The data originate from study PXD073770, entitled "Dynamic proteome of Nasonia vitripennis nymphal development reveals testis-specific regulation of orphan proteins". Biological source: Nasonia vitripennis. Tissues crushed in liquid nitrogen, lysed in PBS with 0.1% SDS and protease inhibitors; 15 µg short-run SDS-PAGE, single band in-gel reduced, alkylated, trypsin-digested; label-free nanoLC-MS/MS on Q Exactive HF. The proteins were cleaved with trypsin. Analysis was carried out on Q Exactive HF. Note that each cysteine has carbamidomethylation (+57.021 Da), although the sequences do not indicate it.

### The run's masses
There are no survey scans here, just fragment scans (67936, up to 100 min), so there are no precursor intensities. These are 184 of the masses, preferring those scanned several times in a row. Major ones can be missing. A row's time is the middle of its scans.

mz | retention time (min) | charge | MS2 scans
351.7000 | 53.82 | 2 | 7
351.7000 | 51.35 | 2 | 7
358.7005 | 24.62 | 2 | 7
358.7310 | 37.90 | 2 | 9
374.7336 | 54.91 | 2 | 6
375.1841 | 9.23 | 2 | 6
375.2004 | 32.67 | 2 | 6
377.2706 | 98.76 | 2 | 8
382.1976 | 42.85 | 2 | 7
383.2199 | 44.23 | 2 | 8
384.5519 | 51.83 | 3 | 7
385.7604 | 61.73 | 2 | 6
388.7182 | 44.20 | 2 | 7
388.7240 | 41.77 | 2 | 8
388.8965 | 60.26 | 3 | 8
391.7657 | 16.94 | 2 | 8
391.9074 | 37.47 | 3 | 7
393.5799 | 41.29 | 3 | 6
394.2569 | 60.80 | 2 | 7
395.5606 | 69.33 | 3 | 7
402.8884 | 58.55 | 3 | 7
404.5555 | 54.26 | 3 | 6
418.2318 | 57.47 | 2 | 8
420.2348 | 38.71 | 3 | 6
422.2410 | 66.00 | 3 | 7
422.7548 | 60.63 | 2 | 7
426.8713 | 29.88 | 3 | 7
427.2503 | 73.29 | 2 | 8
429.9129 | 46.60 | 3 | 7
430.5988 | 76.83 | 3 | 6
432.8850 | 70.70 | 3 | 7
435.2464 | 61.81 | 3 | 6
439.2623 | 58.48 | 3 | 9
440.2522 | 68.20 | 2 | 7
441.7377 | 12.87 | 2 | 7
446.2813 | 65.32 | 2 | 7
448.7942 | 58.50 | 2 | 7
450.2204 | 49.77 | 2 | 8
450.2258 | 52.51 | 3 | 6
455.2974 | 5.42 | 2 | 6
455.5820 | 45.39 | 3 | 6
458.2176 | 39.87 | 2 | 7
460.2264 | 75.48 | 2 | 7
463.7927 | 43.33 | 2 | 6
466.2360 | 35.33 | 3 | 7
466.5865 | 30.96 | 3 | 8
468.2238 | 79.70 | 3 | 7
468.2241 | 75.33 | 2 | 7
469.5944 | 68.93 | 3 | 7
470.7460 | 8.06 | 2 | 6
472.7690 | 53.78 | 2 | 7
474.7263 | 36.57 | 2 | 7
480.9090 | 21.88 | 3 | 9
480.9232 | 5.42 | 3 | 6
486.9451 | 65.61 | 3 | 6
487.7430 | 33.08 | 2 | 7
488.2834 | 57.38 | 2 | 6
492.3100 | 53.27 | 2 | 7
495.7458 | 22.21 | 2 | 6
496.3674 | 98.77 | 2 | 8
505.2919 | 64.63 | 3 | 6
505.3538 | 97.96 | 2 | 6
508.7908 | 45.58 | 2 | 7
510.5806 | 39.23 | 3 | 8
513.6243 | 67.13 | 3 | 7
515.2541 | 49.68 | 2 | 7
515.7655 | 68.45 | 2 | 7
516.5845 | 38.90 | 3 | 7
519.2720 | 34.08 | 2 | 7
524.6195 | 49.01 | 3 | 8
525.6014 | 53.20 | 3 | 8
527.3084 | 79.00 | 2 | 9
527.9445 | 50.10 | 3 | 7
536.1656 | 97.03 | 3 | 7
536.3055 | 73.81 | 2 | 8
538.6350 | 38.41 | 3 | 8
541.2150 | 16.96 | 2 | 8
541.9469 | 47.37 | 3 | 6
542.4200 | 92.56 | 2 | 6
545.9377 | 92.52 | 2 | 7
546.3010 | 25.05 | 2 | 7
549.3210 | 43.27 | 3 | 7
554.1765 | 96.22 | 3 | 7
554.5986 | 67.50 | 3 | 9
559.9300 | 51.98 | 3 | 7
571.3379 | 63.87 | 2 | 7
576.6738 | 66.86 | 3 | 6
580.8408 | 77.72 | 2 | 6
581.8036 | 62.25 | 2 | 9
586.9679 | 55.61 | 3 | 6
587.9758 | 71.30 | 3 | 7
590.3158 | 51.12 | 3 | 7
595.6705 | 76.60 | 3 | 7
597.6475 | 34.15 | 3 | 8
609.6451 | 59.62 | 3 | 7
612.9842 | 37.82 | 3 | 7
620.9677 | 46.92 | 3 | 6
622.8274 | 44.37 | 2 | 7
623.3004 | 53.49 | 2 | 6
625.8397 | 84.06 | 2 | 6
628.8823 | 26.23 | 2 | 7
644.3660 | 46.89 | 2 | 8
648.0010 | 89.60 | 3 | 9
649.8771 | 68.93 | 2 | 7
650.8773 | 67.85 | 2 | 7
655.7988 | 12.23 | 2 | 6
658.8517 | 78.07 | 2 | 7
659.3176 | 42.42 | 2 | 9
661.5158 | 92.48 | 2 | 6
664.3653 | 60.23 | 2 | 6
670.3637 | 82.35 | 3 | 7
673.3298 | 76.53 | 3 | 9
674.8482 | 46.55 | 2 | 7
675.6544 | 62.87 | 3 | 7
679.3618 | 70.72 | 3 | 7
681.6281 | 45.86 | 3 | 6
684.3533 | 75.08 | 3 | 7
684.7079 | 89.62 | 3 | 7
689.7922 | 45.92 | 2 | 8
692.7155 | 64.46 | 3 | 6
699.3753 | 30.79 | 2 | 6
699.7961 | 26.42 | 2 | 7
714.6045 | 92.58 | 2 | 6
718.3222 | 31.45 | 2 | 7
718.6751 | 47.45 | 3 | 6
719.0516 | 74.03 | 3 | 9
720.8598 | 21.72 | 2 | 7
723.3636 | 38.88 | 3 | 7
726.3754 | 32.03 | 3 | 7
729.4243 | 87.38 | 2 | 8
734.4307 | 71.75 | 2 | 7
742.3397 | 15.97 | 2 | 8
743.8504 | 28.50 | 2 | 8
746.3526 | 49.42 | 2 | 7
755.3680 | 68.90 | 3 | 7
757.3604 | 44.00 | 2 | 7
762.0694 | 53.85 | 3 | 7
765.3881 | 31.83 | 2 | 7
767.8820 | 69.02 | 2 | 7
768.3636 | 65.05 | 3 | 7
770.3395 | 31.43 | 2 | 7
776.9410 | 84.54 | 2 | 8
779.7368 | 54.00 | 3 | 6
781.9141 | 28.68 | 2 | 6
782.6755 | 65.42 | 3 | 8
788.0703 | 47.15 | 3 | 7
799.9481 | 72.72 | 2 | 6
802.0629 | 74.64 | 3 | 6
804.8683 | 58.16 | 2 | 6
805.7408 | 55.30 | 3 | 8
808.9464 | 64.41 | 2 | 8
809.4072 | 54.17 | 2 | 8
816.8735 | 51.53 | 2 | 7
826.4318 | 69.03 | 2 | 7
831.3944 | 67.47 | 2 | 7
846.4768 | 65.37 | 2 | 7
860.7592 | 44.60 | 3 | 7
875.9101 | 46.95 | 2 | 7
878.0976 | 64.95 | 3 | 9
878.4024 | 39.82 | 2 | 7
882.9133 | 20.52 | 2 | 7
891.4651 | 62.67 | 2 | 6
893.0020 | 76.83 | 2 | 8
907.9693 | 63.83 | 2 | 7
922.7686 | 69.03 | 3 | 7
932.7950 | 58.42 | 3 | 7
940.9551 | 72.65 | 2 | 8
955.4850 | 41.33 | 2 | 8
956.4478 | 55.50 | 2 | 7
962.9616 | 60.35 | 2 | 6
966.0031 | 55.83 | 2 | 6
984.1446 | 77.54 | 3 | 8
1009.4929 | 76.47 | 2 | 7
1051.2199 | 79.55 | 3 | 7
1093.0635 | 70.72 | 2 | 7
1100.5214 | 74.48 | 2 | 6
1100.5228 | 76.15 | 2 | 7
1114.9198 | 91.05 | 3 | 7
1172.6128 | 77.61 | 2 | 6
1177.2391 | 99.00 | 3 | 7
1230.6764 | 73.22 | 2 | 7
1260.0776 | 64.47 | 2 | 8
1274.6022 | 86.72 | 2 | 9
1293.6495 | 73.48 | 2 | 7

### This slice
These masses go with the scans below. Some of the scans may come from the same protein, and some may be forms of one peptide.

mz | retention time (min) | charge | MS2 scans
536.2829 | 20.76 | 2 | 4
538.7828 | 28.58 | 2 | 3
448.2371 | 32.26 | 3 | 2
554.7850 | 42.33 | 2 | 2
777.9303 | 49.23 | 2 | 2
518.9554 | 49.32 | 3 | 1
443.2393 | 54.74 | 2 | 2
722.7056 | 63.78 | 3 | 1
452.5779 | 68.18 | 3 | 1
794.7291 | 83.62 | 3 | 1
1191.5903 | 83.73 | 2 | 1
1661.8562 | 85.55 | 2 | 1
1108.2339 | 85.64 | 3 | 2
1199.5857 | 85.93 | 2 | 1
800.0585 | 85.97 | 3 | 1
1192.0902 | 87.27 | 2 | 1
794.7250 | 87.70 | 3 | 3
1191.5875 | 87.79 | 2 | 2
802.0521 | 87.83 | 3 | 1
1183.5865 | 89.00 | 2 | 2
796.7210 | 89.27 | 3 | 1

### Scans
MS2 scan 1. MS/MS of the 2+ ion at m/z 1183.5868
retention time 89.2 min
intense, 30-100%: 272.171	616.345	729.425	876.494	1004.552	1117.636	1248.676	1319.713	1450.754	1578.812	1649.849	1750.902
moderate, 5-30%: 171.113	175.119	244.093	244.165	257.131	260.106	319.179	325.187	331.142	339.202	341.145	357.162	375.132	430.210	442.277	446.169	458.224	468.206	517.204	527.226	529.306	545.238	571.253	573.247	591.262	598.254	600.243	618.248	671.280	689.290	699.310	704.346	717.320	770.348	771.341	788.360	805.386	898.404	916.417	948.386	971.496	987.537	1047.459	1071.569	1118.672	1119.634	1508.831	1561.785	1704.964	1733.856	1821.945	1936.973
Putative peptide: VAMQDATAQMAMLQFISSGLPR
Probability correct: 0.99
Peak annotations: 171.11 is b2, 175.12 is y1, 244.09 is internal QD, 260.11 is internal MQ, 272.17 is y2, 331.14 is internal AMQ, 375.13 is internal MQD, 430.21 is b4, 442.28 is y4, 446.17 is internal AMQD, 527.23 is b5-18, 529.31 is y5, 545.24 is b5, 616.35 is y6, 699.31 is b7-18, 717.32 is b7, 729.43 is y7, 770.35 is b8-18, 771.34 is b8-17, 788.36 is b8, 876.49 is y8, 898.40 is b9-18, 916.42 is b9, 1004.55 is y9, 1047.46 is b10, 1117.64 is y10, 1248.68 is y11, 1319.71 is y12, 1450.75 is y13, 1561.79 is y14-17, 1578.81 is y14, 1649.85 is y15, 1733.86 is y16-17, 1750.90 is y16, 1821.95 is y17, 1936.97 is y18

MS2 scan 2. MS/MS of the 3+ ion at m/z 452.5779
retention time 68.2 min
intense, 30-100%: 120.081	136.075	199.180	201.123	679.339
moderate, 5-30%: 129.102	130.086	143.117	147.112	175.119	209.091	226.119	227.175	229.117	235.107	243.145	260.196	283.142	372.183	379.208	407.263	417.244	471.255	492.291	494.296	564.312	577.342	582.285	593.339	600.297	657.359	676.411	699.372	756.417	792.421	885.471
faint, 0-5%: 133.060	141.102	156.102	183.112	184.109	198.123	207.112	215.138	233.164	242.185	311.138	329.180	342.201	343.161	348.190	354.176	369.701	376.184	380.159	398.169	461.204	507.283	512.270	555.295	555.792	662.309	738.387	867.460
Putative peptide: DINKEVYSFLK
Probability correct: 0.99
Peak annotations: 120.08 is F immonium, 129.10 is y1-18, 130.09 is y1-17, 136.08 is Y immonium, 147.11 is y1, 201.12 is a2, 207.11 is internal SF-28, 229.12 is b2, 235.11 is internal SF, 242.19 is y2-18, 243.15 is internal NK, 260.20 is y2, 329.18 is y5^2, 343.16 is b3, 348.19 is internal SFL, 380.16 is internal YSF-18, 398.17 is internal YSF, 407.26 is y3, 471.26 is b4, 494.30 is y4, 507.28 is y8^2, 555.30 is y9-18^2, 555.79 is y9-17^2, 564.31 is y9^2, 582.29 is b5-18, 600.30 is b5, 657.36 is y5, 699.37 is b6, 756.42 is y6, 867.46 is y7-18, 885.47 is y7
Probably mixed in: LIDFLER (2+, m/z 453.26): 175.12 is y1, 227.18 is b2, 342.20 is b3, 417.24 is y3, 679.34 is y5, 792.42 is y6

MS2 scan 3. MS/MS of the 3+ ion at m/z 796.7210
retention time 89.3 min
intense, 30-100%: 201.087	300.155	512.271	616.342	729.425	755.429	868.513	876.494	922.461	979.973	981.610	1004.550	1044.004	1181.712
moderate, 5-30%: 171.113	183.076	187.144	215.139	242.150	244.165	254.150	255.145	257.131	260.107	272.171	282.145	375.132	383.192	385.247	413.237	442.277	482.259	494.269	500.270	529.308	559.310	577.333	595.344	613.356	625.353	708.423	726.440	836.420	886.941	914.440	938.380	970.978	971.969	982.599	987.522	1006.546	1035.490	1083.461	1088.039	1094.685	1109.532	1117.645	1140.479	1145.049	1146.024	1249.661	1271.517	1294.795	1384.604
Putative peptide: no peptide assigned

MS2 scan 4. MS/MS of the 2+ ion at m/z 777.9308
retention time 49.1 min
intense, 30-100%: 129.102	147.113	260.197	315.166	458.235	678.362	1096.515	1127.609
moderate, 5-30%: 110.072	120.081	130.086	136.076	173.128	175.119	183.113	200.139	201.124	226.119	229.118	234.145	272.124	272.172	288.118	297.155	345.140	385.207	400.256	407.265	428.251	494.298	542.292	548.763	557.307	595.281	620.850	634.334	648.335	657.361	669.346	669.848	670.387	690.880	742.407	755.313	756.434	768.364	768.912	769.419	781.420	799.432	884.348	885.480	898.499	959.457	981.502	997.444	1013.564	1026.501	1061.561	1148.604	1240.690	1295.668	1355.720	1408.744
Relative to scan 2, this peptide measures about 199.14 Da heavier. Shared peaks include scan 2's y1, y2, y3, y4, y5, y6 and y7. Shifted by that mass: scan 2's b2 to 428.25 (b4 here), b3 to 542.29 (b5 here), b4 to 670.39 (b6 here), b5 to 799.43 (b7 here), b6 to 898.50 (b8 here).
Putative peptide: AKDINKEVYSFLK
Probability correct: 0.99
Peak annotations: 120.08 is F immonium, 129.10 is y1-18, 130.09 is y1-17, 136.08 is Y immonium, 147.11 is y1, 183.11 is b2-17, 200.14 is b2, 201.12 is internal DI-28, 229.12 is internal DI, 260.20 is y2, 297.16 is b3-18, 315.17 is b3, 400.26 is a4, 407.27 is y3, 428.25 is b4, 494.30 is y4, 542.29 is b5, 620.85 is y10^2, 648.34 is b11^2, 657.36 is y5, 669.85 is y11-17^2, 670.39 is b6, 678.36 is y11^2, 742.41 is y12^2, 756.43 is y6, 769.42 is parent-17^2, 781.42 is b7-18, 799.43 is b7, 885.48 is y7, 898.50 is b8, 1013.56 is y8, 1061.56 is b9, 1127.61 is y9, 1148.60 is b10, 1240.69 is y10, 1295.67 is b11, 1355.72 is y11, 1408.74 is b12

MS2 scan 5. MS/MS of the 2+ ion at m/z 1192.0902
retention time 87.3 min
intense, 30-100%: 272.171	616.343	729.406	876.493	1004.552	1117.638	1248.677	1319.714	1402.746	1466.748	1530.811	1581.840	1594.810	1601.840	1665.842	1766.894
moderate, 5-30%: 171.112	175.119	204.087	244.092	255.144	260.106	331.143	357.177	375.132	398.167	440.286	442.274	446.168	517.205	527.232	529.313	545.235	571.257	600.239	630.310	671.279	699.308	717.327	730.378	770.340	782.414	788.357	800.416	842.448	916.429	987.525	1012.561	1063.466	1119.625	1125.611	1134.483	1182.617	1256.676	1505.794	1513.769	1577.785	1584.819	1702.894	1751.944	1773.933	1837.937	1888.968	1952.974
Putative peptide: VAMQDATAQM(ox)AMLQFISSGLPR picked at isotope +1
Probability correct: 0.99
Peak annotations: 171.11 is b2, 175.12 is y1, 244.09 is internal QD, 255.14 is y2-17, 260.11 is internal MQ, 272.17 is y2, 331.14 is internal AMQ, 375.13 is internal MQD, 442.27 is y4, 446.17 is internal AMQD, 527.23 is b5-18, 529.31 is y5, 545.24 is b5, 616.34 is y6, 699.31 is b7-18, 717.33 is b7, 770.34 is b8-18, 788.36 is b8, 876.49 is y8, 916.43 is b9, 987.53 is y9-17, 1004.55 is y9, 1063.47 is b10, 1117.64 is y10, 1134.48 is b11, 1248.68 is y11, 1319.71 is y12, 1402.75 is y13-64, 1466.75 is y13, 1530.81 is y14-64, 1577.79 is y14-17, 1594.81 is y14, 1601.84 is y15-64, 1665.84 is y15, 1702.89 is y16-64, 1766.89 is y16, 1773.93 is y17-64, 1837.94 is y17, 1888.97 is y18-64, 1952.97 is y18

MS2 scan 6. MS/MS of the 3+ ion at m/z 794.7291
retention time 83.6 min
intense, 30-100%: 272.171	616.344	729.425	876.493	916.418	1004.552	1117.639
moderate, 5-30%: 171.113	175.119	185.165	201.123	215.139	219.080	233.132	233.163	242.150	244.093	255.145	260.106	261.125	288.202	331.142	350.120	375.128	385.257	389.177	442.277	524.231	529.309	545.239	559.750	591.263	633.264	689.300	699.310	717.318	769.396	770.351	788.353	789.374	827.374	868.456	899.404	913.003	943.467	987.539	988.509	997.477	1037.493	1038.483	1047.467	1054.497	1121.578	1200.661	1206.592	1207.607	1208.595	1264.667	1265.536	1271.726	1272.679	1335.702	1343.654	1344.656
Against scan 1, this peptide measures about 16.01 Da heavier. Recurring here: scan 1's y2, y4, y5, y6, y7, y8, y9 and y10. Moved by the same mass: scan 1's y11 to 1264.67, y12 to 1335.70.
Putative peptide: VAMQDATAQMAM(ox)LQFISSGLPR
Probability correct: 0.99
Peak annotations: 171.11 is b2, 175.12 is y1, 201.12 is internal IS, 219.08 is internal AM(ox), 233.13 is internal M(ox)L-28, 242.15 is internal LQ, 244.09 is internal QD, 255.15 is y2-17, 260.11 is internal MQ, 261.13 is internal M(ox)L, 272.17 is y2, 331.14 is internal AMQ, 350.12 is internal MAM(ox), 385.26 is y3, 442.28 is y4, 529.31 is y5, 545.24 is b5, 616.34 is y6, 699.31 is b7-18, 717.32 is b7, 729.43 is y7, 770.35 is b8-18, 788.35 is b8, 876.49 is y8, 916.42 is b9, 1004.55 is y9, 1047.47 is b10, 1117.64 is y10, 1264.67 is y11, 1265.54 is b12, 1335.70 is y12

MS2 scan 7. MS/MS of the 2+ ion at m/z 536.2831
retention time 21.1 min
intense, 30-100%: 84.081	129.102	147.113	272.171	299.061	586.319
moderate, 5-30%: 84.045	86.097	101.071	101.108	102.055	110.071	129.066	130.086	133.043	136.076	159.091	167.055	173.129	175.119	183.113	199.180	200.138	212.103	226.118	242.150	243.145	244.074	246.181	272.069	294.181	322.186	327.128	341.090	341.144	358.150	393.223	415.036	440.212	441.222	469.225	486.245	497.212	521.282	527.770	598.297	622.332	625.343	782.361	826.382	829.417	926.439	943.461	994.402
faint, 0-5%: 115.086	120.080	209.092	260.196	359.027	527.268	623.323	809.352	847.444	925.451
Putative peptide: KNGWPNEVK
Probability correct: 0.99
Peak annotations: 84.05 is E-18 immonium, 84.08 is K-17 immonium, 101.11 is a1, 102.06 is E immonium, 129.10 is y1-18, 130.09 is y1-17, 147.11 is y1, 159.09 is W immonium, 226.12 is b2-17, 243.15 is b2, 246.18 is y2, 272.17 is a3, 341.14 is internal PNE, 358.15 is internal NGW, 440.21 is internal PNEV, 486.25 is b4, 527.77 is parent-17^2, 586.32 is y5, 809.35 is b7-17, 826.38 is b7, 829.42 is y7, 925.45 is b8, 926.44 is y8-17, 943.46 is y8

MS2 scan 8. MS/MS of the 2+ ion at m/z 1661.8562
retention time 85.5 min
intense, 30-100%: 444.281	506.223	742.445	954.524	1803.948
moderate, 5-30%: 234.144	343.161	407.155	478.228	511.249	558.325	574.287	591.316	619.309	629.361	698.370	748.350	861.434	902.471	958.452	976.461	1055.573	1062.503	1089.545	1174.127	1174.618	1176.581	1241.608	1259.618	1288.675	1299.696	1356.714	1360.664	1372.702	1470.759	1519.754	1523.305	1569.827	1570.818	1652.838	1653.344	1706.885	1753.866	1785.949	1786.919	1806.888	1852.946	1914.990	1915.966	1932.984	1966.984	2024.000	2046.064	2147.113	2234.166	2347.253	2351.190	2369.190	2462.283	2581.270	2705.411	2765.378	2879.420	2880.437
Putative peptide: YDQVIELDLSTLEPHVNGPFTPDLANPISK
Probability correct: 0.90
Peak annotations: 234.14 is y2, 343.16 is internal DQV, 407.16 is b3, 444.28 is y4, 478.23 is a4, 506.22 is b4, 511.25 is internal PDLAN, 558.33 is y5, 591.32 is a5, 619.31 is b5, 629.36 is y6, 742.45 is y7, 748.35 is b6, 861.43 is b7, 902.47 is y17^2, 954.52 is y9, 958.45 is b8-18, 976.46 is b8, 1055.57 is y10, 1089.55 is b9, 1174.13 is y22^2, 1176.58 is b10, 1259.62 is b11-18, 1299.70 is y12, 1356.71 is y13, 1372.70 is b12-18, 1470.76 is y14, 1519.75 is b13, 1569.83 is y15, 1570.82 is y15 13C, 1652.84 is parent-18^2, 1653.34 is parent-17^2, 1706.89 is y16, 1753.87 is b15, 1786.92 is y17-17, 1803.95 is y17, 1852.95 is b16, 1914.99 is y18-18, 1915.97 is y18-17, 1932.98 is y18, 1966.98 is b17, 2024.00 is b18, 2046.06 is y19, 2147.11 is y20, 2234.17 is y21, 2347.25 is y22, 2581.27 is b23, 2765.38 is b25, 2879.42 is b26, 2880.44 is b26 13C

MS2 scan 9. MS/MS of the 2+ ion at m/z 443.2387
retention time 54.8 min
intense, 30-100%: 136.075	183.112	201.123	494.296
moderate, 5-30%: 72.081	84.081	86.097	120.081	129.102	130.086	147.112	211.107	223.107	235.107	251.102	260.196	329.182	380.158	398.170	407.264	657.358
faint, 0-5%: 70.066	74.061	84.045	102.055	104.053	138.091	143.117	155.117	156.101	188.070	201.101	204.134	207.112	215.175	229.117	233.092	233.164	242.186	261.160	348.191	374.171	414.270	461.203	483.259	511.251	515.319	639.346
Against scan 2, this peptide measures about 470.25 Da lighter. Recurring here: that scan's y1, y2, y3, y4, y5 and y5^2. Moved by the same mass: that scan's b6 to 229.12 (b2 here).
Putative peptide: EVYSFLK
Probability correct: 0.99
Peak annotations: 72.08 is V immonium, 84.05 is E-18 immonium, 84.08 is K-17 immonium, 86.10 is L/I immonium, 102.06 is a1, 120.08 is F immonium, 129.10 is y1-18, 130.09 is y1-17, 136.08 is Y immonium, 147.11 is y1, 201.12 is a2, 207.11 is internal SF-28, 211.11 is b2-18, 223.11 is internal YS-28, 229.12 is b2, 233.09 is internal YS-18, 233.16 is internal FL-28, 235.11 is internal SF, 242.19 is y2-18, 251.10 is internal YS, 260.20 is y2, 261.16 is internal FL, 329.18 is y5^2, 348.19 is internal SFL, 374.17 is b3-18, 380.16 is internal YSF-18, 398.17 is internal YSF, 407.26 is y3, 461.20 is b4-18, 494.30 is y4, 511.25 is internal YSFL, 639.35 is y5-18, 657.36 is y5

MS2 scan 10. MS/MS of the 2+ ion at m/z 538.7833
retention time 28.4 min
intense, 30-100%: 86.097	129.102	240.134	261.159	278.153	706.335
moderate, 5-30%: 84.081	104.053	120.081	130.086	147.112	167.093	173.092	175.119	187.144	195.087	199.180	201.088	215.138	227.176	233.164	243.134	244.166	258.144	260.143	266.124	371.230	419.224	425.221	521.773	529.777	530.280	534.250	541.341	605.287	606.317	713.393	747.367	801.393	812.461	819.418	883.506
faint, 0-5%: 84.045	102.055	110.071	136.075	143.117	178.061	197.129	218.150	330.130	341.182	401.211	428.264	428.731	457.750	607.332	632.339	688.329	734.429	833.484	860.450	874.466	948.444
Putative peptide: GSLLTADSNAK
Probability correct: 0.99
Peak annotations: 84.08 is K-17 immonium, 86.10 is L/I immonium, 129.10 is y1-18, 130.09 is y1-17, 147.11 is y1, 173.09 is internal TA, 187.14 is internal LT-28, 197.13 is internal LT-18, 199.18 is internal LL-28, 215.14 is internal LT, 218.15 is y2, 227.18 is internal LL, 240.13 is b3-18, 258.14 is b3, 371.23 is b4, 401.21 is y4-18, 419.22 is y4, 457.75 is y9-18^2, 529.78 is parent-18^2, 530.28 is parent-18^2 13C, 534.25 is y5, 605.29 is y6, 688.33 is y7-18, 706.34 is y7, 819.42 is y8

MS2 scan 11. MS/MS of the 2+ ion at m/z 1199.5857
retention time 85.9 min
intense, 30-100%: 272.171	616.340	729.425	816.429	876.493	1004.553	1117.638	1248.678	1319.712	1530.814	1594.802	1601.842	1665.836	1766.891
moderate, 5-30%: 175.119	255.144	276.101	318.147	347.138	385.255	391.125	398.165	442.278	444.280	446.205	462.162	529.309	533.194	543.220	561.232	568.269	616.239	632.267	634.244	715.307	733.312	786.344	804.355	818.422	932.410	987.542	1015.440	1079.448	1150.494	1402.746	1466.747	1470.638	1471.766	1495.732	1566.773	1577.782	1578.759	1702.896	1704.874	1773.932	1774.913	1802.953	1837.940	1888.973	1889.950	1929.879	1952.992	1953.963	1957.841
Compared with scan 6, this peptide measures about 15.99 Da heavier. Recurring here: scan 6's y3, y4, y5, y6, y7, y8, y9 and y10. Shifted by that mass: that scan's b5 to 561.23, b7 to 733.31, b8 to 804.36, b9 to 932.41.
Putative peptide: VAM(ox)QDATAQM(ox)AMLQFISSGLPR
Probability correct: 0.99
Peak annotations: 175.12 is y1, 255.14 is y2-17, 272.17 is y2, 276.10 is internal M(ox)Q, 318.15 is b3, 347.14 is internal AM(ox)Q, 385.26 is y3, 391.13 is internal M(ox)QD, 442.28 is y4, 446.21 is b4, 462.16 is internal AM(ox)QD, 529.31 is y5, 543.22 is b5-18, 561.23 is b5, 568.27 is b6-64, 616.34 is y6, 632.27 is b6, 715.31 is b7-18, 729.43 is y7, 733.31 is b7, 786.34 is b8-18, 804.36 is b8, 876.49 is y8, 932.41 is b9, 1004.55 is y9, 1079.45 is b10, 1117.64 is y10, 1150.49 is b11, 1248.68 is y11, 1319.71 is y12, 1402.75 is y13-64, 1466.75 is y13, 1530.81 is y14-64, 1577.78 is y14-17, 1594.80 is y14, 1601.84 is y15-64, 1665.84 is y15, 1702.90 is y16-64, 1766.89 is y16, 1773.93 is y17-64, 1837.94 is y17

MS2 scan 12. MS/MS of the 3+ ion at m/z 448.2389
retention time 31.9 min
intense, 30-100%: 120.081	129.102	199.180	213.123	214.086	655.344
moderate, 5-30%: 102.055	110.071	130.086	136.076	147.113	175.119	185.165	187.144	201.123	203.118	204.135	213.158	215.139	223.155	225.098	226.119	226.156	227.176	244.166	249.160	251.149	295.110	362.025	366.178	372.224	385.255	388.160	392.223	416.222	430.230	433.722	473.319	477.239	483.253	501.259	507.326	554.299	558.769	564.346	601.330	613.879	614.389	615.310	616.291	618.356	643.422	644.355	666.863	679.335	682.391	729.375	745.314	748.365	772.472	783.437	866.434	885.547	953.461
Putative peptide: ILYSHLDEPQK
Probability correct: 0.98
Peak annotations: 102.06 is E immonium, 110.07 is H immonium, 129.10 is y1-18, 130.09 is y1-17, 136.08 is Y immonium, 147.11 is y1, 199.18 is a2, 227.18 is b2, 366.18 is internal HLD, 372.22 is y3, 388.16 is internal YSH, 433.72 is y7^2, 477.24 is y8^2, 483.25 is y4-18, 501.26 is y4, 558.77 is y9^2, 615.31 is y10^2, 616.29 is y5, 729.38 is y6, 866.43 is y7, 953.46 is y8

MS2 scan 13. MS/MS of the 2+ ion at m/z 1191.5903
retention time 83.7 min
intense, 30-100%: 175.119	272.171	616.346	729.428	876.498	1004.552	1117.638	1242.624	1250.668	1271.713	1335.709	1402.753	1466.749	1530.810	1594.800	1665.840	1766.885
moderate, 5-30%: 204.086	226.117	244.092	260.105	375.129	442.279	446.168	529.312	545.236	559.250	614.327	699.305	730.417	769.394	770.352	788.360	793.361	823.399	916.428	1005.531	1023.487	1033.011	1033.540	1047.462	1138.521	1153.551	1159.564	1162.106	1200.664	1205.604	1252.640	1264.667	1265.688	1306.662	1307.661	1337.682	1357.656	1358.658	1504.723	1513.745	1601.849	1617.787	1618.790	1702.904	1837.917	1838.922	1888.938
Same neutral mass as scan 6, in a different charge state and at about the same time. Shared peaks include scan 6's y5, y6, y7, y8, y9, y10, y11 and y12.
Putative peptide: VAMQDATAQMAM(ox)LQFISSGLPR
Probability correct: 0.99
Peak annotations: 175.12 is y1, 244.09 is internal QD, 260.11 is internal MQ, 272.17 is y2, 442.28 is y4, 446.17 is internal AMQD, 529.31 is y5, 545.24 is b5, 616.35 is y6, 699.31 is b7-18, 729.43 is y7, 770.35 is b8-18, 788.36 is b8, 876.50 is y8, 916.43 is b9, 1004.55 is y9, 1047.46 is b10, 1117.64 is y10, 1264.67 is y11, 1271.71 is y12-64, 1335.71 is y12, 1402.75 is y13-64, 1466.75 is y13, 1530.81 is y14-64, 1594.80 is y14, 1601.85 is y15-64, 1665.84 is y15, 1702.90 is y16-64, 1766.89 is y16, 1837.92 is y17, 1838.92 is y17 13C

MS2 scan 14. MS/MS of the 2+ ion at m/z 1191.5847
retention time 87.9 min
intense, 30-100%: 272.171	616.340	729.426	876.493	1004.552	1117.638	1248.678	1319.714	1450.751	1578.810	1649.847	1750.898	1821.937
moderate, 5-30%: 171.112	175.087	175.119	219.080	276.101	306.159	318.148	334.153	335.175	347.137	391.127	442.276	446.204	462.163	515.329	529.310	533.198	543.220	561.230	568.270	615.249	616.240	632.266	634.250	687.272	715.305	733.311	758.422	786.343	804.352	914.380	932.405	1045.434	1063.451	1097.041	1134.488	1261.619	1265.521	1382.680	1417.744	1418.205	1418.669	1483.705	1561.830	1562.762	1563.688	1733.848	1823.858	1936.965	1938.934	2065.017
Same neutral mass as scan 6, at another charge, but 4 min later. A modification may sit on another residue here, which would move the fragments between the two sites. Recurring here: that scan's y2, y4, y5, y6, y7, y8, y9 and y10.
Putative peptide: VAM(ox)QDATAQMAMLQFISSGLPR
Probability correct: 0.99
Peak annotations: 171.11 is b2, 175.12 is y1, 219.08 is internal AM(ox), 272.17 is y2, 276.10 is internal M(ox)Q, 318.15 is b3, 347.14 is internal AM(ox)Q, 391.13 is internal M(ox)QD, 442.28 is y4, 446.20 is b4, 462.16 is internal AM(ox)QD, 529.31 is y5, 543.22 is b5-18, 561.23 is b5, 568.27 is b6-64, 615.25 is b6-17, 616.34 is y6, 632.27 is b6, 715.31 is b7-18, 729.43 is y7, 733.31 is b7, 786.34 is b8-18, 804.35 is b8, 876.49 is y8, 932.41 is b9, 1004.55 is y9, 1045.43 is b10-18, 1063.45 is b10, 1117.64 is y10, 1134.49 is b11, 1248.68 is y11, 1265.52 is b12, 1319.71 is y12, 1450.75 is y13, 1578.81 is y14, 1649.85 is y15, 1733.85 is y16-17, 1750.90 is y16, 1821.94 is y17, 1936.97 is y18, 2065.02 is y19

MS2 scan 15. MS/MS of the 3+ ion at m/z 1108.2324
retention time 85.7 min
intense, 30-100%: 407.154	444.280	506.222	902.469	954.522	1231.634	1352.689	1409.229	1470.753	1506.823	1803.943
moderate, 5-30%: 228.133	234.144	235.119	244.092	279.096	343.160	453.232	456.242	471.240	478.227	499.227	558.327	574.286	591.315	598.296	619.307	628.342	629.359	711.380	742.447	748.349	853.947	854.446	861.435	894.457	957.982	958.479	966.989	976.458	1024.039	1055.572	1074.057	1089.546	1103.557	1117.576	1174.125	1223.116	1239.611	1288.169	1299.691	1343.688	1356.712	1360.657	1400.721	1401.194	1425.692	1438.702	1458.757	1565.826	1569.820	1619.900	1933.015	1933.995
The same neutral mass as scan 8, in a different charge state and at about the same time. The peaks in common include scan 8's y10, y12, y13, y14, y15, y17, y17^2 and y22^2.
Putative peptide: YDQVIELDLSTLEPHVNGPFTPDLANPISK
Probability correct: 0.99
Peak annotations: 228.13 is internal QV, 234.14 is y2, 235.12 is internal PH, 244.09 is internal DQ, 279.10 is b2, 343.16 is internal DQV, 407.15 is b3, 444.28 is y4, 456.24 is internal DQVI, 471.24 is internal IELD, 478.23 is a4, 506.22 is b4, 558.33 is y5, 591.32 is a5, 619.31 is b5, 629.36 is y6, 742.45 is y7, 748.35 is b6, 853.95 is y16^2, 854.45 is y16^2 13C, 861.44 is b7, 902.47 is y17^2, 954.52 is y9, 957.98 is y18-18^2, 958.48 is y18-17^2, 966.99 is y18^2, 976.46 is b8, 1055.57 is y10, 1074.06 is y20^2, 1089.55 is b9, 1117.58 is y21^2, 1174.13 is y22^2, 1223.12 is y23-17^2, 1231.63 is y23^2, 1288.17 is y24^2, 1299.69 is y12, 1343.69 is y25-18^2, 1352.69 is y25^2, 1356.71 is y13, 1400.72 is y26-17^2, 1409.23 is y26^2, 1458.76 is y27^2, 1470.75 is y14, 1569.82 is y15, 1803.94 is y17

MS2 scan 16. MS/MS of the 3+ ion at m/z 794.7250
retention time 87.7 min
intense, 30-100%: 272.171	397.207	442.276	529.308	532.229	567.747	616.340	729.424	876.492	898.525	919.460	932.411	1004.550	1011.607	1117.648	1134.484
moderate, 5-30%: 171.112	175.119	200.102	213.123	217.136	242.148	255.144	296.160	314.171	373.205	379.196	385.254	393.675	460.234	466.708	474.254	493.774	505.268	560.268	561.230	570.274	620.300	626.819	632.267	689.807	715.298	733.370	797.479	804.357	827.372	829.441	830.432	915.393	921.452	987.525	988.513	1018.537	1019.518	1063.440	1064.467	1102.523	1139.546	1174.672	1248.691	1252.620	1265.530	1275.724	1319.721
Same neutral mass as scan 14, at another charge and at about the same time. Recurring here: scan 14's y2, y4, y5, y6, y7, y8, y9 and y12.
Putative peptide: VAM(ox)QDATAQMAMLQFISSGLPR
Probability correct: 0.99
Peak annotations: 171.11 is b2, 175.12 is y1, 200.10 is internal AQ, 242.15 is internal LQ, 255.14 is y2-17, 272.17 is y2, 385.25 is y3, 442.28 is y4, 493.77 is y9-18^2, 529.31 is y5, 561.23 is b5, 616.34 is y6, 632.27 is b6, 729.42 is y7, 804.36 is b8, 876.49 is y8, 915.39 is b9-17, 932.41 is b9, 987.53 is y9-17, 1004.55 is y9, 1134.48 is b11, 1265.53 is b12, 1319.72 is y12

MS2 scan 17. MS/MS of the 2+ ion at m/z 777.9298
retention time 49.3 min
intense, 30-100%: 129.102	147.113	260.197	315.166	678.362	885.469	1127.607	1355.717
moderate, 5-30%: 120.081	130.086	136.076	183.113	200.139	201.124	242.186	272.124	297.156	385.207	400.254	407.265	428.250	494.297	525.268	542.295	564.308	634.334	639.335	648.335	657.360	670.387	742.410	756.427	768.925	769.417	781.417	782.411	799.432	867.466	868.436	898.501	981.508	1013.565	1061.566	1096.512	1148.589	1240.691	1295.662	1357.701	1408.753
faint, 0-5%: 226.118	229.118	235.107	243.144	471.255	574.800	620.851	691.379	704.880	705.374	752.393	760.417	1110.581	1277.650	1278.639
The same precursor as scan 4 and at about the same time. The peaks in common include scan 4's y7, y8, y9, y10, y10^2, y11, y11^2 and y12^2.
Putative peptide: AKDINKEVYSFLK
Probability correct: 0.99
Peak annotations: 120.08 is F immonium, 129.10 is y1-18, 130.09 is y1-17, 136.08 is Y immonium, 147.11 is y1, 183.11 is b2-17, 200.14 is b2, 201.12 is internal DI-28, 229.12 is internal DI, 235.11 is internal SF, 242.19 is y2-18, 243.14 is internal NK, 260.20 is y2, 297.16 is b3-18, 315.17 is b3, 400.25 is a4, 407.27 is y3, 428.25 is b4, 471.26 is internal KDIN, 494.30 is y4, 525.27 is b5-17, 542.30 is b5, 564.31 is y9^2, 574.80 is b10^2, 620.85 is y10^2, 639.34 is b11-18^2, 648.34 is b11^2, 657.36 is y5, 670.39 is b6, 678.36 is y11^2, 704.88 is b12^2, 742.41 is y12^2, 756.43 is y6, 768.93 is parent-18^2, 769.42 is parent-17^2, 781.42 is b7-18, 799.43 is b7, 867.47 is y7-18, 868.44 is y7-17, 885.47 is y7, 898.50 is b8, 1013.57 is y8, 1061.57 is b9, 1110.58 is y9-17, 1127.61 is y9, 1148.59 is b10, 1240.69 is y10, 1277.65 is b11-18, 1278.64 is b11-17, 1295.66 is b11, 1355.72 is y11, 1408.75 is b12

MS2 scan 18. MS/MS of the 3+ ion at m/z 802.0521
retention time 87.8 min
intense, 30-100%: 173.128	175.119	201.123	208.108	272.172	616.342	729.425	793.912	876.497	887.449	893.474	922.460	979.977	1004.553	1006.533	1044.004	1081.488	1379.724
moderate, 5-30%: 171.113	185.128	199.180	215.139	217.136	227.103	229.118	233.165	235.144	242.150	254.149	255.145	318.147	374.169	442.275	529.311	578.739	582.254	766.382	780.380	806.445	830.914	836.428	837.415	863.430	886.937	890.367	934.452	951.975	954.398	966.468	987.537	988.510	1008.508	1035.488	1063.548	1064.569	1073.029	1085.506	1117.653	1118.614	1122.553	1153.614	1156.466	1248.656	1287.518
Putative peptide: none found

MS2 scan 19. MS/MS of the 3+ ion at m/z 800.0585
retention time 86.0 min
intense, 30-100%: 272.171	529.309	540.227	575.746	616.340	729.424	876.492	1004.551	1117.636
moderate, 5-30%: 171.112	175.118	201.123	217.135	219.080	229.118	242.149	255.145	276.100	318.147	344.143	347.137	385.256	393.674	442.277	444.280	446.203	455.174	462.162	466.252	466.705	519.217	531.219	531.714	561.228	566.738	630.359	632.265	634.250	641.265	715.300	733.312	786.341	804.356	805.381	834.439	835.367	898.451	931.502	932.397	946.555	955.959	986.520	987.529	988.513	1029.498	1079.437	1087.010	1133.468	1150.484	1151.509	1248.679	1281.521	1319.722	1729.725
Same neutral mass as scan 11, at another charge and at about the same time. Recurring here: scan 11's y5, y6, y7, y8, y9, y10, y11 and y12.
Putative peptide: VAM(ox)QDATAQM(ox)AMLQFISSGLPR
Probability correct: 0.99
Peak annotations: 171.11 is b2, 175.12 is y1, 201.12 is internal IS, 219.08 is internal AM(ox), 242.15 is internal LQ, 255.15 is y2-17, 272.17 is y2, 276.10 is internal M(ox)Q, 318.15 is b3, 347.14 is internal AM(ox)Q, 385.26 is y3, 442.28 is y4, 446.20 is b4, 462.16 is internal AM(ox)QD, 529.31 is y5, 561.23 is b5, 616.34 is y6, 632.27 is b6, 715.30 is b7-18, 729.42 is y7, 733.31 is b7, 786.34 is b8-18, 804.36 is b8, 876.49 is y8, 932.40 is b9, 987.53 is y9-17, 1004.55 is y9, 1079.44 is b10, 1117.64 is y10, 1133.47 is b11-17, 1150.48 is b11, 1248.68 is y11, 1281.52 is b12, 1319.72 is y12
Probably mixed in: VEDFDWDRPFYPGFWPSLK (3+, m/z 801.05): 229.12 is b2, 344.14 is b3, 444.28 is y4, 630.36 is y5, 931.50 is y8

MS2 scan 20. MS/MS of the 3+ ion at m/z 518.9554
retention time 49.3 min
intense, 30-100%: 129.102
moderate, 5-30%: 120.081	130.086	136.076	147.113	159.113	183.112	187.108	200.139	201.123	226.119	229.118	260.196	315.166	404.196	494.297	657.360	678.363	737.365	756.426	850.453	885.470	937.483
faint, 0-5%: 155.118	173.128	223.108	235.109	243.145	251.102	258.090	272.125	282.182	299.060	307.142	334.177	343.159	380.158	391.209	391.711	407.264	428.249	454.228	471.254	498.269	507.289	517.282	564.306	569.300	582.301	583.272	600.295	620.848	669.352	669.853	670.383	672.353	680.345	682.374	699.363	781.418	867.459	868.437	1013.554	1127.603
Same neutral mass as scan 17, at another charge and at about the same time. Recurring here: scan 17's y5, y6, y7, y8, y9, y9^2, y10^2 and y11^2.
Putative peptide: AKDINKEVYSFLK
Probability correct: 0.99
Peak annotations: 120.08 is F immonium, 129.10 is y1-18, 130.09 is y1-17, 136.08 is Y immonium, 147.11 is y1, 183.11 is b2-17, 200.14 is b2, 201.12 is internal DI-28, 223.11 is internal YS-28, 229.12 is internal DI, 235.11 is internal SF, 243.15 is internal NK, 251.10 is internal YS, 260.20 is y2, 315.17 is b3, 343.16 is internal DIN, 391.21 is b7-18^2, 407.26 is y3, 428.25 is b4, 471.25 is internal KDIN, 494.30 is y4, 507.29 is y8^2, 564.31 is y9^2, 620.85 is y10^2, 657.36 is y5, 669.35 is y11-18^2, 669.85 is y11-17^2, 670.38 is b6, 678.36 is y11^2, 756.43 is y6, 781.42 is b7-18, 867.46 is y7-18, 868.44 is y7-17, 885.47 is y7, 1013.55 is y8, 1127.60 is y9

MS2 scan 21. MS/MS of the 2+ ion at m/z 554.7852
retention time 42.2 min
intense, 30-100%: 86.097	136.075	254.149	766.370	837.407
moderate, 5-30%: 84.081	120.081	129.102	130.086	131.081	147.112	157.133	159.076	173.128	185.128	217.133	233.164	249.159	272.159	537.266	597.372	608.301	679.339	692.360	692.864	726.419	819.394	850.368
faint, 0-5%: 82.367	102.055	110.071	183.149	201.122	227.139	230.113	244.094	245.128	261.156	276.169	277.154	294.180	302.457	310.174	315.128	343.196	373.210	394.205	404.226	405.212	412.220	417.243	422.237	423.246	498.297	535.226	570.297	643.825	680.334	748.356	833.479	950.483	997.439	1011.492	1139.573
Putative peptide: ASIASAADQFK
Probability correct: 0.99
Peak annotations: 84.08 is K-17 immonium, 86.10 is L/I immonium, 120.08 is F immonium, 129.10 is y1-18, 130.09 is y1-17, 131.08 is a2, 147.11 is y1, 157.13 is internal IA-28, 159.08 is b2, 173.13 is internal SI-28, 185.13 is internal IA, 201.12 is internal SI, 230.11 is internal ASA, 244.09 is internal DQ, 254.15 is b3-18, 272.16 is b3, 276.17 is y2-18, 277.15 is y2-17, 294.18 is y2, 315.13 is internal ADQ, 343.20 is b4, 404.23 is y3-18, 405.21 is y3-17, 412.22 is b5-18, 422.24 is y3, 537.27 is y4, 608.30 is y5, 679.34 is y6, 748.36 is y7-18, 766.37 is y7, 819.39 is y8-18, 837.41 is y8, 950.48 is y9

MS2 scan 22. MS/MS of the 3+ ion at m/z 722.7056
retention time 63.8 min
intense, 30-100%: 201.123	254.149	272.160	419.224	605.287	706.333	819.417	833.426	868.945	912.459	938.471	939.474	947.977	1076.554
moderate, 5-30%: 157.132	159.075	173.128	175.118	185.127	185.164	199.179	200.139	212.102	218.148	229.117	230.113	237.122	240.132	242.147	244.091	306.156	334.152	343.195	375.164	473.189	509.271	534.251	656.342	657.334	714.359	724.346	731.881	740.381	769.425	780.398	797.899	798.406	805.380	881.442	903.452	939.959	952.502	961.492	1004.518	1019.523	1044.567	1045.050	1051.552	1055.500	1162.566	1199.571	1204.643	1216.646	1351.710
Compared with scan 21, this peptide measures about 1057.54 Da heavier. The peaks in common include that scan's b2, b3 and b4. Shifted by that mass: that scan's y1 to 1204.64 (y12 here), y2 to 1351.71 (y13 here).
Putative peptide: ASIASAADQFKGSLLTADSNAK
Probability correct: 0.99
Peak annotations: 157.13 is internal IA-28, 159.08 is b2, 185.13 is internal IA, 200.14 is y2-18, 201.12 is y2-17, 212.10 is internal ASA-18, 218.15 is y2, 230.11 is internal ASA, 244.09 is internal DQ, 254.15 is b3-18, 272.16 is b3, 343.20 is b4, 419.22 is y4, 534.25 is y5, 605.29 is y6, 706.33 is y7, 731.88 is y14-17^2, 740.38 is y14^2, 797.90 is y15^2, 798.41 is y15^2 13C, 819.42 is y8, 833.43 is y16^2, 868.95 is y17^2, 903.45 is y18-18^2, 912.46 is y18^2, 939.47 is y19-17^2, 947.98 is y19^2, 1004.52 is y20^2, 1019.52 is y10, 1076.55 is y11, 1204.64 is y12, 1351.71 is y13

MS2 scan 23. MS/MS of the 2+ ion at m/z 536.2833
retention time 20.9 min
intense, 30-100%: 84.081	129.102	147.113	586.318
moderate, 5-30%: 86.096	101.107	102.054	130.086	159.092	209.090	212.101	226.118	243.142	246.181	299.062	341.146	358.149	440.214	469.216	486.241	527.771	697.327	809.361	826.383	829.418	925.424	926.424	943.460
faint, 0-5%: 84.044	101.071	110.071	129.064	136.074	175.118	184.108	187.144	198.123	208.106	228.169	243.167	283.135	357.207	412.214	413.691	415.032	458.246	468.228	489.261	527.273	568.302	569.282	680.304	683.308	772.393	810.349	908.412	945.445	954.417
Same precursor as scan 7 and at about the same time. Shared peaks include scan 7's b2, b4, b7, y1, y2, y5, y7 and y8.
Putative peptide: KNGWPNEVK
Probability correct: 0.99
Peak annotations: 84.04 is E-18 immonium, 84.08 is K-17 immonium, 101.11 is a1, 102.05 is E immonium, 129.10 is y1-18, 130.09 is y1-17, 147.11 is y1, 159.09 is W immonium, 184.11 is internal PN-28, 212.10 is internal PN, 226.12 is b2-17, 228.17 is y2-18, 243.14 is b2, 246.18 is y2, 283.14 is b3-17, 341.15 is internal PNE, 357.21 is y3-18, 358.15 is internal NGW, 413.69 is b7^2, 440.21 is internal PNEV, 458.25 is a4, 468.23 is b4-18, 469.22 is b4-17, 486.24 is b4, 489.26 is y4, 527.27 is parent-18^2, 527.77 is parent-17^2, 568.30 is y5-18, 569.28 is y5-17, 586.32 is y5, 680.30 is b6-17, 772.39 is y6, 809.36 is b7-17, 826.38 is b7, 829.42 is y7, 908.41 is b8-17, 926.42 is y8-17, 943.46 is y8

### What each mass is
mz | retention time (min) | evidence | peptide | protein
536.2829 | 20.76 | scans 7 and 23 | KNGWPNEVK | Aconitate hydratase, mitochondrial (A0A7M7IW42)
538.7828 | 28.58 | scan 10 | GSLLTADSNAK | Aconitate hydratase, mitochondrial (A0A7M7IW42)
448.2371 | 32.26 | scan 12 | ILYSHLDEPQK | Aconitate hydratase, mitochondrial (A0A7M7IW42)
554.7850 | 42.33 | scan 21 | ASIASAADQFK | Aconitate hydratase, mitochondrial (A0A7M7IW42)
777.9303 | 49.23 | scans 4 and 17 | AKDINKEVYSFLK | Aconitate hydratase, mitochondrial (A0A7M7IW42)
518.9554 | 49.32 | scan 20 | AKDINKEVYSFLK | Aconitate hydratase, mitochondrial (A0A7M7IW42)
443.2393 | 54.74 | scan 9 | EVYSFLK | Aconitate hydratase, mitochondrial (A0A7M7IW42)
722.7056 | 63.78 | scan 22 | ASIASAADQFKGSLLTADSNAK | Aconitate hydratase, mitochondrial (A0A7M7IW42)
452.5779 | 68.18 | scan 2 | DINKEVYSFLK | Aconitate hydratase, mitochondrial (A0A7M7IW42)
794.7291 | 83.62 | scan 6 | VAMQDATAQMAM(ox)LQFISSGLPR | Aconitate hydratase, mitochondrial (A0A7M7IW42)
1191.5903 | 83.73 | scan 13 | VAMQDATAQMAM(ox)LQFISSGLPR | Aconitate hydratase, mitochondrial (A0A7M7IW42)
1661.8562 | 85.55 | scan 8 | YDQVIELDLSTLEPHVNGPFTPDLANPISK | Aconitate hydratase, mitochondrial (A0A7M7IW42)
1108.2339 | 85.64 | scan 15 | YDQVIELDLSTLEPHVNGPFTPDLANPISK | Aconitate hydratase, mitochondrial (A0A7M7IW42)
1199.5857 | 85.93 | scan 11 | VAM(ox)QDATAQM(ox)AMLQFISSGLPR | Aconitate hydratase, mitochondrial (A0A7M7IW42)
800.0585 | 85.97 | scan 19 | VAM(ox)QDATAQM(ox)AMLQFISSGLPR | Aconitate hydratase, mitochondrial (A0A7M7IW42)
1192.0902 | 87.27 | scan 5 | VAMQDATAQM(ox)AMLQFISSGLPR picked at isotope +1 | Aconitate hydratase, mitochondrial (A0A7M7IW42)
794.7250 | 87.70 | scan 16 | VAM(ox)QDATAQMAMLQFISSGLPR | Aconitate hydratase, mitochondrial (A0A7M7IW42)
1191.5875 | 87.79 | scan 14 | VAM(ox)QDATAQMAMLQFISSGLPR | Aconitate hydratase, mitochondrial (A0A7M7IW42)
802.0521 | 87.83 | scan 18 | no label | -
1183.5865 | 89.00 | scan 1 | VAMQDATAQMAMLQFISSGLPR | Aconitate hydratase, mitochondrial (A0A7M7IW42)
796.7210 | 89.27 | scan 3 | no label | -

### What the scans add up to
- Scans 1, 2, 4, 5, 6, 7, 8, 9, 10, 11, 12, 13, 14, 15, 16, 17, 19, 20, 21, 22 and 23: 10 peptides of Aconitate hydratase, mitochondrial (A0A7M7IW42). These scans cover residues 74-84, 101-122, 148-160, 318-369 and 376-384 of its 788 residues.